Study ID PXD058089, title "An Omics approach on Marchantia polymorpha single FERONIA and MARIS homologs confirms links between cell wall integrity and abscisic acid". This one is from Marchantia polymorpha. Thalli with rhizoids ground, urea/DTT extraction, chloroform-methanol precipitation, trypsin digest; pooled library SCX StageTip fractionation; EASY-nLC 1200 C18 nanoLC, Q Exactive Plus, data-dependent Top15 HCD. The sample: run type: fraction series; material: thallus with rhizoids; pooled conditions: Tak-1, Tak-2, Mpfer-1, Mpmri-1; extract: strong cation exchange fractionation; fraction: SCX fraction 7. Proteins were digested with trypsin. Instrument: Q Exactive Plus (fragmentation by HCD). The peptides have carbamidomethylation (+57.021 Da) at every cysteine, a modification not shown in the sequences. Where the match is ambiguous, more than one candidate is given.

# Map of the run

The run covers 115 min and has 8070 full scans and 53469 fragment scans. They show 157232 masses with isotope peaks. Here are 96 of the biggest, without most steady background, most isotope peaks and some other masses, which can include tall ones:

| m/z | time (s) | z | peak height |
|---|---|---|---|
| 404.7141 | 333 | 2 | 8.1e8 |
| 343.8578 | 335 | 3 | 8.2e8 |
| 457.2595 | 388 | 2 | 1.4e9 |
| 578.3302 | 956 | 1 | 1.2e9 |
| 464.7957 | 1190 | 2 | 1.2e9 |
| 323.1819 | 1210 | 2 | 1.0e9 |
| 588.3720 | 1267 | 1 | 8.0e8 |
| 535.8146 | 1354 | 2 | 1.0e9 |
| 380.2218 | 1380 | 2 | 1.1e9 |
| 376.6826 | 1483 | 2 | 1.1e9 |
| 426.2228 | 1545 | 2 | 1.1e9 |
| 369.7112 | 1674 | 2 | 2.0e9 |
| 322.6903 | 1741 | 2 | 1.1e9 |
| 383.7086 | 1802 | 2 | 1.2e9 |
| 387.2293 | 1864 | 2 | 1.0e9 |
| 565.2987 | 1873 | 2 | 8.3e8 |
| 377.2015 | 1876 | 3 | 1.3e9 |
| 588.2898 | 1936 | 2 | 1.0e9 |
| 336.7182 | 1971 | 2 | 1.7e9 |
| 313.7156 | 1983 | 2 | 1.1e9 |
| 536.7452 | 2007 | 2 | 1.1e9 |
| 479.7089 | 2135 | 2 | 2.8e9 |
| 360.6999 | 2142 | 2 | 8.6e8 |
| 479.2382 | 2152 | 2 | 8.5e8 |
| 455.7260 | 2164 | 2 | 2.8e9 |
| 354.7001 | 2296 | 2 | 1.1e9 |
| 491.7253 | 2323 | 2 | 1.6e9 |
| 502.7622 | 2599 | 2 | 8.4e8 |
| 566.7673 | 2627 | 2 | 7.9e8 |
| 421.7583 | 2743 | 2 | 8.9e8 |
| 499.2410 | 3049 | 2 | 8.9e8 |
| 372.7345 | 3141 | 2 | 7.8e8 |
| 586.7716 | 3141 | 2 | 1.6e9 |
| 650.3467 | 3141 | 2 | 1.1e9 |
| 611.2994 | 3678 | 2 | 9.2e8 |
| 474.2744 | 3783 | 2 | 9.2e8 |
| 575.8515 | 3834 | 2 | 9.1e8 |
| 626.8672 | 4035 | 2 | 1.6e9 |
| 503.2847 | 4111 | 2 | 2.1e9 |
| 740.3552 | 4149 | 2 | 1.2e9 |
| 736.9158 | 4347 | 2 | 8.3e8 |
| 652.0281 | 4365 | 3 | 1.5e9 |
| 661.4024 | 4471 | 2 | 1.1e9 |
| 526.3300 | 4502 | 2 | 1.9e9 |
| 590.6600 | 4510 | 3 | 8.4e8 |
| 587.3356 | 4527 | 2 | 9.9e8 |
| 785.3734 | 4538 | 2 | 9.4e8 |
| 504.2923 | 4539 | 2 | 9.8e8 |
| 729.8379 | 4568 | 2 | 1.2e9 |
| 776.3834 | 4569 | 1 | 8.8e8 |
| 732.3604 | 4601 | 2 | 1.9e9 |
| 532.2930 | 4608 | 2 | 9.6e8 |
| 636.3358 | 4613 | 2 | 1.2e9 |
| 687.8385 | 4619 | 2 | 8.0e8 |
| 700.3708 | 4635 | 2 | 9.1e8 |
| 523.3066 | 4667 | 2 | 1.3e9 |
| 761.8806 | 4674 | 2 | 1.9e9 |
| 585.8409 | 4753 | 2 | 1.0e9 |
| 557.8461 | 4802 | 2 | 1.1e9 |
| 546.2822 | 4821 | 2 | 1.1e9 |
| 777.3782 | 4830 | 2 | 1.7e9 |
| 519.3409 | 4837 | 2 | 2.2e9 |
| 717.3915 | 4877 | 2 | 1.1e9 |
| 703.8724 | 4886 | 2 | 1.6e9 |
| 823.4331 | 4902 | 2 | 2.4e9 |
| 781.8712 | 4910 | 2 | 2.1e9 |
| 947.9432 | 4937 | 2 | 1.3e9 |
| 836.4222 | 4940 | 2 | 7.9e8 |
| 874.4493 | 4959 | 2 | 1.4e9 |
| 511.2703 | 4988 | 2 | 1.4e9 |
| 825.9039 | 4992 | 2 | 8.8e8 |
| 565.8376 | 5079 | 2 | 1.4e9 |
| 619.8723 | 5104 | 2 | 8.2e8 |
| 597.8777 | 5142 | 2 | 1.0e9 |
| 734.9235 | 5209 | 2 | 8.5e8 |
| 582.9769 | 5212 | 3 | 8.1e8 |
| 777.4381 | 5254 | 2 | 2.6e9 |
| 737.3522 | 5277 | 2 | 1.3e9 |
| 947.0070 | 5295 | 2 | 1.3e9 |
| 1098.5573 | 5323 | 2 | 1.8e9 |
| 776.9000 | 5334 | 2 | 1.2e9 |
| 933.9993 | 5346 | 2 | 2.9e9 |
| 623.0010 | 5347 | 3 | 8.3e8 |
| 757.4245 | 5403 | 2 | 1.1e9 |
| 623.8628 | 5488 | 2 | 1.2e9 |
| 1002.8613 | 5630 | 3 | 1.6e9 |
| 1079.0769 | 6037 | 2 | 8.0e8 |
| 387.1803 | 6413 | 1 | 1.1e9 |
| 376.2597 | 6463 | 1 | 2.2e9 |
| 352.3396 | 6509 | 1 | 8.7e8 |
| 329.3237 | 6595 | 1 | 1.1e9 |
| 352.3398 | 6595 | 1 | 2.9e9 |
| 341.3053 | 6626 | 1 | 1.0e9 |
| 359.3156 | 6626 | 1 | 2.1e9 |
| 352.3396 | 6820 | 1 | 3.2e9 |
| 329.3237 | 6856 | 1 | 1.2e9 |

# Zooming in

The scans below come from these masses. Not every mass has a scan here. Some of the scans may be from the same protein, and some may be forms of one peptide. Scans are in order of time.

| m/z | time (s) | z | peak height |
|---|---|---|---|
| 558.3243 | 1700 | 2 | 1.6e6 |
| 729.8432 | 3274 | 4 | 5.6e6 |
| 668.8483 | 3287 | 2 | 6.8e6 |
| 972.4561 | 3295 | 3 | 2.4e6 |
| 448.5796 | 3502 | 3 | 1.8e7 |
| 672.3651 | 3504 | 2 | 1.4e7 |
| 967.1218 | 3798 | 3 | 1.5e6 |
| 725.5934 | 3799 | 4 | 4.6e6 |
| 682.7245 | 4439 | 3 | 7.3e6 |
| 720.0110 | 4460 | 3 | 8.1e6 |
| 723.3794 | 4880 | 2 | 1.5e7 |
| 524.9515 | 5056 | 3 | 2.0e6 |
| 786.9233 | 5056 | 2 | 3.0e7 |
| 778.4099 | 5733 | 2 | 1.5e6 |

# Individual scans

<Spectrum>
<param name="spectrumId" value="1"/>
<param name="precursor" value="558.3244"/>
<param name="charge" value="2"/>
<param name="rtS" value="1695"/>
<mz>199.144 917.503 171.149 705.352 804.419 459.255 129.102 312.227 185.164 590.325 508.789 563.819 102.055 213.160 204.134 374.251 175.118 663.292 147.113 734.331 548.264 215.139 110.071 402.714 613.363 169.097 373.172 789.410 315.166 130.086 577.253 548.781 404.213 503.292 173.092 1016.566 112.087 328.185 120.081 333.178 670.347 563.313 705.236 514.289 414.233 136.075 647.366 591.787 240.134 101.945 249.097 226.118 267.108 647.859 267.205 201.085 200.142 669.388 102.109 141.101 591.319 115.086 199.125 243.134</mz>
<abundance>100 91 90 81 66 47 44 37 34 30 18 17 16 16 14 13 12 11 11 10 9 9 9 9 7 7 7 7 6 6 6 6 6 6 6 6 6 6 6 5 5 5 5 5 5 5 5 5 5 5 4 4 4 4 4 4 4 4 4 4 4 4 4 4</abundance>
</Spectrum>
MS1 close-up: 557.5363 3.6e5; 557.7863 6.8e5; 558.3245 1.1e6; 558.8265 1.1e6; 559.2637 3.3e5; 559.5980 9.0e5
Candidate: VVLVDSEARK
Reliability: secure
From: phosphoribosylformylglycinamidine synthase (AXG93_2015s1190, A0A176W4C9)
Fragment matches:
ion	m/z
y_1 +K	147.113
y_3 +AR	374.251
y_4 +E	503.292
y_5 +S	590.325
y_6 +D	705.352
y_7 +V	804.419
y_7²⁺	402.714
y_8 +L	917.503
y_8²⁺	459.255
y_9 +V	1016.566
y_9²⁺	508.789
b_2 +VV	199.144
b_3 +L	312.227
y_1-H2O	129.102
y_1-NH3	130.086
a_2	171.149
internal-EA-CO	173.092
internal-VL-CO	185.164
internal-EA	201.085
internal-VL	213.160
internal-LVD	328.185
imm E	102.055
imm R-NH3	112.087

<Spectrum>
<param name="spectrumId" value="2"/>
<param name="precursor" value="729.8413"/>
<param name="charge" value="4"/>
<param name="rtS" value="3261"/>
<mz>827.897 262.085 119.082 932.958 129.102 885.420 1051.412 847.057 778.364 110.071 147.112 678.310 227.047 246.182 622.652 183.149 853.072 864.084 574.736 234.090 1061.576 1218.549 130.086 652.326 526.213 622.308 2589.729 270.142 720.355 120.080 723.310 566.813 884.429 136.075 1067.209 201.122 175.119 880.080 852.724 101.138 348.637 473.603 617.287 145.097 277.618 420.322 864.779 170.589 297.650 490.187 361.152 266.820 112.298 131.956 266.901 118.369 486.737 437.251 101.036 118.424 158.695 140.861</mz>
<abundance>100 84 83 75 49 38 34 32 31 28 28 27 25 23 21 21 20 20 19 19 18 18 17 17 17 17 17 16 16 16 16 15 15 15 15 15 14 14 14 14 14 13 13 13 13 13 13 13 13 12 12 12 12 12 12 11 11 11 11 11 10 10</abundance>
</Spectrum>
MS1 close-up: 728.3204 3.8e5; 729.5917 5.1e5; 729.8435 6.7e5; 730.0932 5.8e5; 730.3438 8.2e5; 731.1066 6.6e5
Candidate: TCVEM[Oxidation]GDKNPIVSIHDQGAGGNCNVVK selected as M+1
Reliability: probable
From: phosphoribosylformylglycinamidine synthase (AXG93_2015s1190, A0A176W4C9)
Fragment matches:
ion	m/z
y_1 +K	147.112
y_2 +V	246.182
y_12	1218.549
y_13²⁺ +H	678.310
y_15²⁺ +SI	778.364
y_16²⁺ +V	827.897
y_17²⁺ +I	884.429
y_18²⁺ +P	932.958
y_18³⁺	622.308
y_25³⁺	885.420
b_2 +TC	262.085
b_3 +V	361.152
b_4 +E	490.187
b_9	1051.412
b_9²⁺	526.213
b_10²⁺ +P	574.736
y_1-H2O	129.102
y_1-NH3	130.086
a_2	234.090
internal-SI	201.122
internal-VSIH	437.251
imm H	110.071

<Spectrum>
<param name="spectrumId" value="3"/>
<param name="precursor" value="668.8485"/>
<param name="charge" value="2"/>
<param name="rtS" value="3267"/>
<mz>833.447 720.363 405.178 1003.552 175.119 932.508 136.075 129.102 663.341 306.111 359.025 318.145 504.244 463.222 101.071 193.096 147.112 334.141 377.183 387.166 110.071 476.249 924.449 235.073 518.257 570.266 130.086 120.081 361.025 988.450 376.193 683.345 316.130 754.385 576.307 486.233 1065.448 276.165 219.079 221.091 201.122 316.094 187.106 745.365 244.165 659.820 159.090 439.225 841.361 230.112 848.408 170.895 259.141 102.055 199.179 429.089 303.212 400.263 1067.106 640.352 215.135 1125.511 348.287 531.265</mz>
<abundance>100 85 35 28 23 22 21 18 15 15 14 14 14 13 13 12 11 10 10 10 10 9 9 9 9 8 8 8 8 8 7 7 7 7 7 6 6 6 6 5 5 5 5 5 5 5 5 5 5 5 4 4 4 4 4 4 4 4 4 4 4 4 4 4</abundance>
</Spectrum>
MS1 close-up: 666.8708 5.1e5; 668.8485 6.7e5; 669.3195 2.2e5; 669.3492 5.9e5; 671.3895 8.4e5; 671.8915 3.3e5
Candidate: VSM[Oxidation]AVLGSISGSGR
Reliability: secure
From: phosphoribosylformylglycinamidine synthase (AXG93_2015s1190, A0A176W4C9)
Fragment matches:
ion	m/z
y_1 +R	175.119
y_4 +GSG	376.193
y_5 +S	463.222
y_6 +I	576.307
y_7 +S	663.341
y_8 +G	720.363
y_9 +L	833.447
y_10 +V	932.508
y_11 +A	1003.552
b_2 +VS	187.106
b_3 +M[Oxidation]	334.141
b_4 +A	405.178
b_5 +V	504.244
b_3-H2O	316.130
b_4-H2O	387.166
b_5-H2O	486.233
a_4	377.183
a_5	476.249
internal-SI	201.122
internal-M[Oxidation]A	219.079
internal-SM[Oxidation]	235.073
internal-SM[Oxidation]A	306.111
internal-M[Oxidation]AV	318.145

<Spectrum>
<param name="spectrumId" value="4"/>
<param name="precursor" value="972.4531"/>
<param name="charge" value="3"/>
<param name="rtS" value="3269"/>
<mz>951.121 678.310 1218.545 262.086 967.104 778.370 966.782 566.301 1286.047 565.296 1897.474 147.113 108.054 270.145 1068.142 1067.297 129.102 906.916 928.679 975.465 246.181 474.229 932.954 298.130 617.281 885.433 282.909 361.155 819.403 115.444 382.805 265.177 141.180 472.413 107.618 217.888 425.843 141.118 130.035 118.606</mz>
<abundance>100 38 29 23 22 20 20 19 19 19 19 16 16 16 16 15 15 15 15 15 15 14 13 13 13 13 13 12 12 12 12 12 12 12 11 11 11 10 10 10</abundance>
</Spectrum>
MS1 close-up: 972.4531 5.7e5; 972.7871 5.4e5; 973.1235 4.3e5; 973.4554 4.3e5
Candidate: TCVEM[Oxidation]GDKNPIVSIHDQGAGGNCNVVK
Reliability: probable
From: phosphoribosylformylglycinamidine synthase (AXG93_2015s1190, A0A176W4C9)
Fragment matches:
ion	m/z
y_1 +K	147.113
y_2 +V	246.181
y_10	975.465
y_12 +DQ	1218.545
y_13²⁺ +H	678.310
y_15²⁺ +SI	778.370
b_2 +TC	262.086
b_3 +V	361.155
b_16²⁺	906.916
b_24²⁺	1286.047
y_1-H2O	129.102
precursor-CH4SO³⁺	951.121
precursor-NH3³⁺	966.782

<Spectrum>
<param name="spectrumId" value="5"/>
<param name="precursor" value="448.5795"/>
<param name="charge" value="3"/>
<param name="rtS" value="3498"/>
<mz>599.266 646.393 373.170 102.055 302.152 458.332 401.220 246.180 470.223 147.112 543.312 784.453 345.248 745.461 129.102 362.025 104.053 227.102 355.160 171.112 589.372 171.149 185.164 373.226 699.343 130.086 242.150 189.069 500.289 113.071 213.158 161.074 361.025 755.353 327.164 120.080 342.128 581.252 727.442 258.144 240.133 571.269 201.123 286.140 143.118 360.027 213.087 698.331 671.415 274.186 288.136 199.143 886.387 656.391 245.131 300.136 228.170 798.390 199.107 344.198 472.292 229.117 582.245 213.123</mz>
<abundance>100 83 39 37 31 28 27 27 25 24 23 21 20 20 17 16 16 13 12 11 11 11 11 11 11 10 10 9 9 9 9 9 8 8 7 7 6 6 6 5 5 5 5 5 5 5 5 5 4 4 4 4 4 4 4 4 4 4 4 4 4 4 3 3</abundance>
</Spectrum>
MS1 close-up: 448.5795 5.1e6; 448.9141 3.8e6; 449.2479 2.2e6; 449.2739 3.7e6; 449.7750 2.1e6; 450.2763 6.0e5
Candidate: KEDPEVGMLVVK
Reliability: secure
From: phosphoribosylformylglycinamidine synthase (AXG93_2015s1190, A0A176W4C9)
Fragment matches:
ion	m/z
y_1 +K	147.112
y_2 +V	246.180
y_3 +V	345.248
y_4 +L	458.332
y_5 +M	589.372
y_6 +G	646.393
y_7 +V	745.461
b_2 +KE	258.144
b_3 +D	373.170
b_4 +P	470.223
b_5 +E	599.266
b_5²⁺	300.136
b_6 +V	698.331
b_7 +G	755.353
b_8 +M	886.387
y_1-H2O	129.102
y_1-NH3	130.086
y_2-H2O	228.170
b_2-H2O	240.133
b_3-H2O	355.160
b_4-NH3²⁺	227.102
b_5-H2O	581.252
a_5	571.269
internal-GM-CO	161.074
internal-VV-CO	171.149
internal-LV-CO	185.164
internal-GM	189.069
internal-VV	199.143
internal-EV-CO	201.123
internal-DP	213.087
internal-LV	213.158
internal-EV	229.117
internal-ML	245.131
internal-EVG	286.140
internal-VGM	288.136
internal-GML	302.152
internal-EDP	342.128
internal-MLV	344.198
internal-VGML	401.220
imm E	102.055
imm M	104.053
Probably co-isolated: LGALPEGLK/2 at m/z 449.27, with b_2 171.112, b_3 242.150, y_5 543.312, y_6 656.391, y_8 784.453

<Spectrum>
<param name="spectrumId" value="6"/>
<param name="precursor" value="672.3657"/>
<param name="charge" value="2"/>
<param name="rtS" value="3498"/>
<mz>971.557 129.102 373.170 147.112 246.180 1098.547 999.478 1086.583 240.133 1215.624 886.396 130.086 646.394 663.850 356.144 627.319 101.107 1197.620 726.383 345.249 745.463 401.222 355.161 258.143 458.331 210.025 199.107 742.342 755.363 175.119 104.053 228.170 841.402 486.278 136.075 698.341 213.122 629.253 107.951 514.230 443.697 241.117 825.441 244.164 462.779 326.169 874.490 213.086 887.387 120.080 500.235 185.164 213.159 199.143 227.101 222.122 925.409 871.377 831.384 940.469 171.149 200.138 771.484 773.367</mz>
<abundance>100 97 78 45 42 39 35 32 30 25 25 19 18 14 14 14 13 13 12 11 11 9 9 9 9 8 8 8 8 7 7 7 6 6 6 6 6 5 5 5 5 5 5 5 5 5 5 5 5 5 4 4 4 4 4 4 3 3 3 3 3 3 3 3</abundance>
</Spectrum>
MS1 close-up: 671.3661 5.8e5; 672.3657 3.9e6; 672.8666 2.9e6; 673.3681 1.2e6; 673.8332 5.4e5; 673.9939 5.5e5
Same neutral mass as scan 5, at another charge and at about the same time. Shared peaks include that scan's b_7, b_8, y_1, y_2, y_3, y_4, y_6 and y_7.
Candidate: KEDPEVGMLVVK
Reliability: secure
From: phosphoribosylformylglycinamidine synthase (AXG93_2015s1190, A0A176W4C9)
Fragment matches:
ion	m/z
y_1 +K	147.112
y_2 +V	246.180
y_3 +V	345.249
y_4 +L	458.331
y_6 +GM	646.394
y_7 +V	745.463
y_9 +PE	971.557
y_9²⁺	486.278
y_10 +D	1086.583
y_11 +E	1215.624
b_2 +KE	258.143
b_3 +D	373.170
b_6 +PEV	698.341
b_7 +G	755.363
b_8 +M	886.396
b_8²⁺	443.697
b_9 +L	999.478
b_9²⁺	500.235
b_10 +V	1098.547
b_11 +V	1197.620
y_1-H2O	129.102
y_1-NH3	130.086
y_2-H2O	228.170
b_2-H2O	240.133
b_2-NH3	241.117
b_3-H2O	355.161
b_3-NH3	356.144
a_1	101.107
precursor-NH3²⁺	663.850
internal-VV-CO	171.149
internal-LV-CO	185.164
internal-PE-CO	199.107
internal-VV	199.143
internal-DP	213.086
internal-LV	213.159
internal-PE	227.101
internal-PEV	326.169
internal-VGML	401.222
internal-PEVGM	514.230
internal-PEVGML	627.319
imm M	104.053

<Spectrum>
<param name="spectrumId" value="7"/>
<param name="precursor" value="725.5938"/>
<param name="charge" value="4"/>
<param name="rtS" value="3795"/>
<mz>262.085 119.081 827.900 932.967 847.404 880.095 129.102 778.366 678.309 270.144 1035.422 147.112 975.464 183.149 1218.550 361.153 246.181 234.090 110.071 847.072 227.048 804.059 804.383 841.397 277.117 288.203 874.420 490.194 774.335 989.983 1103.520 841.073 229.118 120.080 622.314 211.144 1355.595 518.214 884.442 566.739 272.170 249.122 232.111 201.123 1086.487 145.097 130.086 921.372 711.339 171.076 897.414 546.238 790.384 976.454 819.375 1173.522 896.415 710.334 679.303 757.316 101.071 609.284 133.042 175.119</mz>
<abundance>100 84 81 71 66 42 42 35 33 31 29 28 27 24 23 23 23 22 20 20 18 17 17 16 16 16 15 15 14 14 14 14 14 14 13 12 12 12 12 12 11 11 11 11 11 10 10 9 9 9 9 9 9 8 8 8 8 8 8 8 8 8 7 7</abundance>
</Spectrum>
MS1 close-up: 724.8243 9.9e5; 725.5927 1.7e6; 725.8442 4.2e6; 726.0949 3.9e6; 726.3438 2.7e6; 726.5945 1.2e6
Compared with scan 4, the neutral mass is about 15.99 Da lighter. Shared peaks include scan 4's b_2, b_3, y_1, y_2, y_10, y_12, y_13²⁺ and y_15²⁺.
Candidate: TCVEMGDKNPIVSIHDQGAGGNCNVVK
Reliability: secure
From: phosphoribosylformylglycinamidine synthase (AXG93_2015s1190, A0A176W4C9)
Fragment matches:
ion	m/z
y_1 +K	147.112
y_2 +V	246.181
y_7	790.384
y_8 +G	847.404
y_10 +GA	975.464
y_11 +Q	1103.520
y_12 +D	1218.550
y_13 +H	1355.595
y_13²⁺	678.309
y_15²⁺ +SI	778.366
y_16²⁺ +V	827.900
y_17²⁺ +I	884.442
y_18²⁺ +P	932.967
y_18³⁺	622.314
y_19²⁺ +N	989.983
y_23³⁺	804.059
y_24³⁺ +E	847.072
y_25³⁺ +V	880.095
b_2 +TC	262.085
b_3 +V	361.153
b_4 +E	490.194
b_8	921.372
b_9 +N	1035.422
b_9²⁺	518.214
b_10²⁺ +P	566.739
b_15²⁺	841.397
y_1-H2O	129.102
y_1-NH3	130.086
y_11-NH3	1086.487
y_16-NH3²⁺	819.375
a_2	234.090
internal-PI-CO	183.149
internal-SI	201.123
internal-PI	211.144
internal-VE	229.118
imm Q	101.071
imm H	110.071
imm C(cam)	133.042

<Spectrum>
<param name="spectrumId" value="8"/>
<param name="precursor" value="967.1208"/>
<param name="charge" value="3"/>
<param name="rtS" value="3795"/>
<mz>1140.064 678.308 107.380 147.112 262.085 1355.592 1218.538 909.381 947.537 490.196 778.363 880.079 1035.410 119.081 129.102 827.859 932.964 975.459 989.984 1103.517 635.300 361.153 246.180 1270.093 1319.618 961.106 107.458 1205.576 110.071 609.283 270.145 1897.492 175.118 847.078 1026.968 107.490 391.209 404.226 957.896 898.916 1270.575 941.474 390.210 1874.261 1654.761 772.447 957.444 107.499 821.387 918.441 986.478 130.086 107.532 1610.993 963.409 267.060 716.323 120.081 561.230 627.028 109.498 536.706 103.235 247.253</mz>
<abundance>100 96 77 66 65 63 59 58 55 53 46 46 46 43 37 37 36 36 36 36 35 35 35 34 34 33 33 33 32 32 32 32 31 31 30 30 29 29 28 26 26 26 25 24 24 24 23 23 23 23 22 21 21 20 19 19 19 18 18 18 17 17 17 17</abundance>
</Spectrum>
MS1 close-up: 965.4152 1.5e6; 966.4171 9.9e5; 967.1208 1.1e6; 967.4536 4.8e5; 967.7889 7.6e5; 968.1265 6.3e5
The same neutral mass as scan 7, at another charge and at about the same time. Shared peaks include that scan's y_10, y_11, y_12, y_13, y_13²⁺, y_15²⁺, y_18²⁺ and y_19²⁺.
Candidate: TCVEMGDKNPIVSIHDQGAGGNCNVVK
Reliability: secure
From: phosphoribosylformylglycinamidine synthase (AXG93_2015s1190, A0A176W4C9)
Fragment matches:
ion	m/z
y_1 +K	147.112
y_2 +V	246.180
y_9	918.441
y_10 +G	975.459
y_11 +Q	1103.517
y_12 +D	1218.538
y_13 +H	1355.592
y_13²⁺	678.308
y_15²⁺ +SI	778.363
y_16 +V	1654.761
y_18²⁺ +PI	932.964
y_19²⁺ +N	989.984
y_22²⁺ +GDK	1140.064
y_23²⁺ +M	1205.576
y_24²⁺ +E	1270.093
y_25²⁺ +V	1319.618
b_2 +TC	262.085
b_3 +V	361.153
b_4 +E	490.196
b_9	1035.410
b_13²⁺	716.323
b_16²⁺ +IHD	898.916
b_19²⁺ +QGA	1026.968
y_1-H2O	129.102
y_1-NH3	130.086
precursor-H2O³⁺	961.106
imm H	110.071

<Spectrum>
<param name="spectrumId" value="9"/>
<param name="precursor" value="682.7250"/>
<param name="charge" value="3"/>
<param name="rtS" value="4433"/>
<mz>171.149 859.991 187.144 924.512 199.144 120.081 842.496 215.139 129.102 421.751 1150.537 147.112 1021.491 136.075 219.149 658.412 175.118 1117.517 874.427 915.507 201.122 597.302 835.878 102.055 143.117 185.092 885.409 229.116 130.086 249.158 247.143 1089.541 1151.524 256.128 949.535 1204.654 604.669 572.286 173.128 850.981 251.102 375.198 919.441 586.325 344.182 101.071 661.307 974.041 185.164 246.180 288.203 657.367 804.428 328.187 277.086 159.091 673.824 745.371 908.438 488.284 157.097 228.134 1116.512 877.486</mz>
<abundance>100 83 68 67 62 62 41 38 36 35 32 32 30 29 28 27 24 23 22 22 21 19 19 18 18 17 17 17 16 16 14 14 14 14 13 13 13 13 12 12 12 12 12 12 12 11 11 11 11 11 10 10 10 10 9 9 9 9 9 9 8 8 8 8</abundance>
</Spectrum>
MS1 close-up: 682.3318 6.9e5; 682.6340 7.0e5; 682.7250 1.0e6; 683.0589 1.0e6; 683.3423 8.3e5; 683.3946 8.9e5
Candidate: VVEPLRPSAPGTPSPLSTIK
Reliability: probable
From: phosphoribosylformylglycinamidine synthase (AXG93_2015s1190, A0A176W4C9)
Fragment matches:
ion	m/z
y_1 +K	147.112
y_6	658.412
y_8 +PS	842.496
y_8²⁺	421.751
y_17²⁺	859.991
y_18²⁺ +E	924.512
y_19²⁺ +V	974.041
b_2 +VV	199.144
b_3 +E	328.187
b_9	949.535
b_12 +PGT	1204.654
y_1-H2O	129.102
y_1-NH3	130.086
y_17-H2O²⁺	850.981
y_18-H2O²⁺	915.507
a_2	171.149
internal-PSA	256.128
imm E	102.055

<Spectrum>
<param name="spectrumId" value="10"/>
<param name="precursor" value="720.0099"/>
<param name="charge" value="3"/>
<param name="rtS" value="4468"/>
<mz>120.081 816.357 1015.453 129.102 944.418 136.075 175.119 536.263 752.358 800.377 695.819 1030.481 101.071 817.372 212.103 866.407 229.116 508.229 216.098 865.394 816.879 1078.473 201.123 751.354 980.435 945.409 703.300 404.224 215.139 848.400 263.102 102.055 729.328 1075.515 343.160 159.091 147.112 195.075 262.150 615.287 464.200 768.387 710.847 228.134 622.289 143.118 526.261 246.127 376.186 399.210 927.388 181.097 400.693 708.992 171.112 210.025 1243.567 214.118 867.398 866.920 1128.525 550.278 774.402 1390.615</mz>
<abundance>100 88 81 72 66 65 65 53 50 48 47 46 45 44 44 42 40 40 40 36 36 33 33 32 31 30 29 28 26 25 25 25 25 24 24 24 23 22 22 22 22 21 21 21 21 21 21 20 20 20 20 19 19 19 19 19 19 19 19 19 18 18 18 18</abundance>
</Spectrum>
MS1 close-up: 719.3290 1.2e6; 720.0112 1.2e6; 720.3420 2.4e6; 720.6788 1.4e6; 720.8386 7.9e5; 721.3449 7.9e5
Candidate: NPTNVELFDIAQSNSEHSR
Reliability: secure
From: phosphoribosylformylglycinamidine synthase (AXG93_2015s1190, A0A176W4C9)
Fragment matches:
ion	m/z
y_1 +R	175.119
y_2 +S	262.150
y_3 +H	399.210
y_5 +SE	615.287
y_6 +N	729.328
y_7 +S	816.357
y_8 +Q	944.418
y_9 +A	1015.453
y_9²⁺	508.229
y_10 +I	1128.525
y_11 +D	1243.567
y_11²⁺	622.289
y_12 +F	1390.615
y_12²⁺	695.819
y_13²⁺ +L	752.358
y_14²⁺ +E	816.879
y_15²⁺ +V	866.407
b_2 +NP	212.103
b_5 +TNV	526.261
b_7 +EL	768.387
b_9 +FD	1030.481
y_8-NH3	927.388
y_8-NH3²⁺	464.200
b_2-NH3	195.075
b_7-NH3	751.354
internal-VE-CO	201.123
internal-NV	214.118
internal-TN	216.098
internal-VE	229.116
internal-FD	263.102
internal-NVE	343.160
internal-LFD	376.186
imm Q	101.071
imm E	102.055
imm F	120.081

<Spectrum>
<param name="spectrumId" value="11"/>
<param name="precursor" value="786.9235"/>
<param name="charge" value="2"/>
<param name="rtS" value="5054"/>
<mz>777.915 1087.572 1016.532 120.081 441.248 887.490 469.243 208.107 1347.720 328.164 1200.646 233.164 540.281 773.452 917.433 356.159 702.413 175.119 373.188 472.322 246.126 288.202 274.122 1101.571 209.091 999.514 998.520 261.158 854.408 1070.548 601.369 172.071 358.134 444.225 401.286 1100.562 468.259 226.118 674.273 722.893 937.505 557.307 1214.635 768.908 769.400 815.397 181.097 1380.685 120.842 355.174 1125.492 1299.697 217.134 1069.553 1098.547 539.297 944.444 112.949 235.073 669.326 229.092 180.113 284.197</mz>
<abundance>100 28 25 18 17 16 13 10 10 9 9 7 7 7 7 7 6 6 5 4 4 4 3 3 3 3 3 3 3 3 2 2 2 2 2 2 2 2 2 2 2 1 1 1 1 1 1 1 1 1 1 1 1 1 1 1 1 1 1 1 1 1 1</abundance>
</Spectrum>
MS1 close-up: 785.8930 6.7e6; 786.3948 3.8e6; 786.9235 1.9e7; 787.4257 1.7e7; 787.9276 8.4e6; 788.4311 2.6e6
Candidate: QPFLAENATEALLR
Reliability: secure
From: phosphoribosylformylglycinamidine synthase (AXG93_2015s1190, A0A176W4C9)
Fragment matches:
ion	m/z
y_1 +R	175.119
y_2 +L	288.202
y_3 +L	401.286
y_4 +A	472.322
y_5 +E	601.369
y_6 +T	702.413
y_7 +A	773.452
y_8 +N	887.490
y_9 +E	1016.532
y_10 +A	1087.572
y_11 +L	1200.646
y_12 +F	1347.720
y_13²⁺ +P	722.893
b_2 +QP	226.118
b_3 +F	373.188
b_5 +LA	557.307
y_9-H2O	998.520
y_9-NH3	999.514
y_10-H2O	1069.553
y_10-NH3	1070.548
b_2-H2O	208.107
b_2-NH3	209.091
b_3-H2O	355.174
b_3-NH3	356.159
b_4-H2O	468.259
b_4-NH3	469.243
b_5-H2O	539.297
b_5-NH3	540.281
b_6-NH3	669.326
b_8-NH3	854.408
precursor-H2O²⁺	777.915
internal-FL-CO	233.164
internal-FL	261.158
imm F	120.081

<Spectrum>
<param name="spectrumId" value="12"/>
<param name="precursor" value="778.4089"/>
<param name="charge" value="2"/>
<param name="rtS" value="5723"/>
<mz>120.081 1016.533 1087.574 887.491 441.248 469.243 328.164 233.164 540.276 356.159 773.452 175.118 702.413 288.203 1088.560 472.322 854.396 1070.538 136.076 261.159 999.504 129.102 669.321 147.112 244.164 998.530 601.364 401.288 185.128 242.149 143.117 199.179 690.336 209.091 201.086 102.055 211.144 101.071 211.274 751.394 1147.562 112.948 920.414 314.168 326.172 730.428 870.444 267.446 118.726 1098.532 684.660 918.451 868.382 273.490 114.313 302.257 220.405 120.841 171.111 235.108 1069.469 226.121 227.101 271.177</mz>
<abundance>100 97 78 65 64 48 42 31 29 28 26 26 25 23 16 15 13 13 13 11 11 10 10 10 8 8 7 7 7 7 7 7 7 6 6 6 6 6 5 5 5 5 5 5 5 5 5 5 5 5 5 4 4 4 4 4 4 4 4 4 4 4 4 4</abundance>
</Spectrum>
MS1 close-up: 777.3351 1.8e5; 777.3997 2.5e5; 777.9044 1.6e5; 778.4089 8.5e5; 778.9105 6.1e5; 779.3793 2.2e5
Compared with scan 11, the neutral mass is about 17.03 Da lighter. Shared peaks include scan 11's y_3, y_4, y_5, y_6, y_7, y_8, y_9 and y_10. Moved by the same mass: that scan's b_2 to 209.091, b_3 to 356.159, b_5 to 540.276.
Candidate: [Gln->pyro-Glu]-QPFLAENATEALLR
Reliability: secure
From: phosphoribosylformylglycinamidine synthase (AXG93_2015s1190, A0A176W4C9)
Fragment matches:
ion	m/z
y_1 +R	175.118
y_2 +L	288.203
y_3 +L	401.288
y_4 +A	472.322
y_5 +E	601.364
y_6 +T	702.413
y_7 +A	773.452
y_8 +N	887.491
y_9 +E	1016.533
y_10 +A	1087.574
b_2 +[Gln->pyro-Glu]-QP	209.091
b_3 +F	356.159
b_4 +L	469.243
b_5 +A	540.276
b_6 +E	669.321
b_8 +NA	854.396
y_2-NH3	271.177
y_9-H2O	998.530
y_9-NH3	999.504
y_10-NH3	1070.538
a_3	328.164
a_4	441.248
internal-LA	185.128
internal-AE	201.086
internal-FL-CO	233.164
internal-FL	261.159
internal-LAE	314.168
imm Q	101.071
imm E	102.055
imm F	120.081

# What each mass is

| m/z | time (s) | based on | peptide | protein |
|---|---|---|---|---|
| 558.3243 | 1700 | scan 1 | VVLVDSEARK | phosphoribosylformylglycinamidine synthase (A0A176W4C9) |
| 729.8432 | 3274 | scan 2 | TCVEM[Oxidation]GDKNPIVSIHDQGAGGNCNVVK selected as M+1 | phosphoribosylformylglycinamidine synthase (A0A176W4C9) |
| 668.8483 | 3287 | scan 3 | VSM[Oxidation]AVLGSISGSGR | phosphoribosylformylglycinamidine synthase (A0A176W4C9) |
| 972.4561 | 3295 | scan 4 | TCVEM[Oxidation]GDKNPIVSIHDQGAGGNCNVVK | phosphoribosylformylglycinamidine synthase (A0A176W4C9) |
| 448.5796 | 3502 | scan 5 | KEDPEVGMLVVK | phosphoribosylformylglycinamidine synthase (A0A176W4C9) |
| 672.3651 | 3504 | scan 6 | KEDPEVGMLVVK | phosphoribosylformylglycinamidine synthase (A0A176W4C9) |
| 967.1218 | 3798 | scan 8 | TCVEMGDKNPIVSIHDQGAGGNCNVVK | phosphoribosylformylglycinamidine synthase (A0A176W4C9) |
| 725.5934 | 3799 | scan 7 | TCVEMGDKNPIVSIHDQGAGGNCNVVK | phosphoribosylformylglycinamidine synthase (A0A176W4C9) |
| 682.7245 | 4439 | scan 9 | VVEPLRPSAPGTPSPLSTIK | phosphoribosylformylglycinamidine synthase (A0A176W4C9) |
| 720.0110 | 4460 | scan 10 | NPTNVELFDIAQSNSEHSR | phosphoribosylformylglycinamidine synthase (A0A176W4C9) |
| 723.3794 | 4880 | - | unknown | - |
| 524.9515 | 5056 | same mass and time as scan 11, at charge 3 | QPFLAENATEALLR | phosphoribosylformylglycinamidine synthase (A0A176W4C9) |
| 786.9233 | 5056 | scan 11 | QPFLAENATEALLR | phosphoribosylformylglycinamidine synthase (A0A176W4C9) |
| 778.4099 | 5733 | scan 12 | [Gln->pyro-Glu]-QPFLAENATEALLR | phosphoribosylformylglycinamidine synthase (A0A176W4C9) |

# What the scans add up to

- Scans 1, 2, 3, 4, 5, 6, 7, 8, 9, 10, 11 and 12: 7 peptides of phosphoribosylformylglycinamidine synthase (AXG93_2015s1190, A0A176W4C9). These scans cover residues 116-129, 324-342, 391-410, 551-562, 611-637 and 694-717 of its 1440 residues.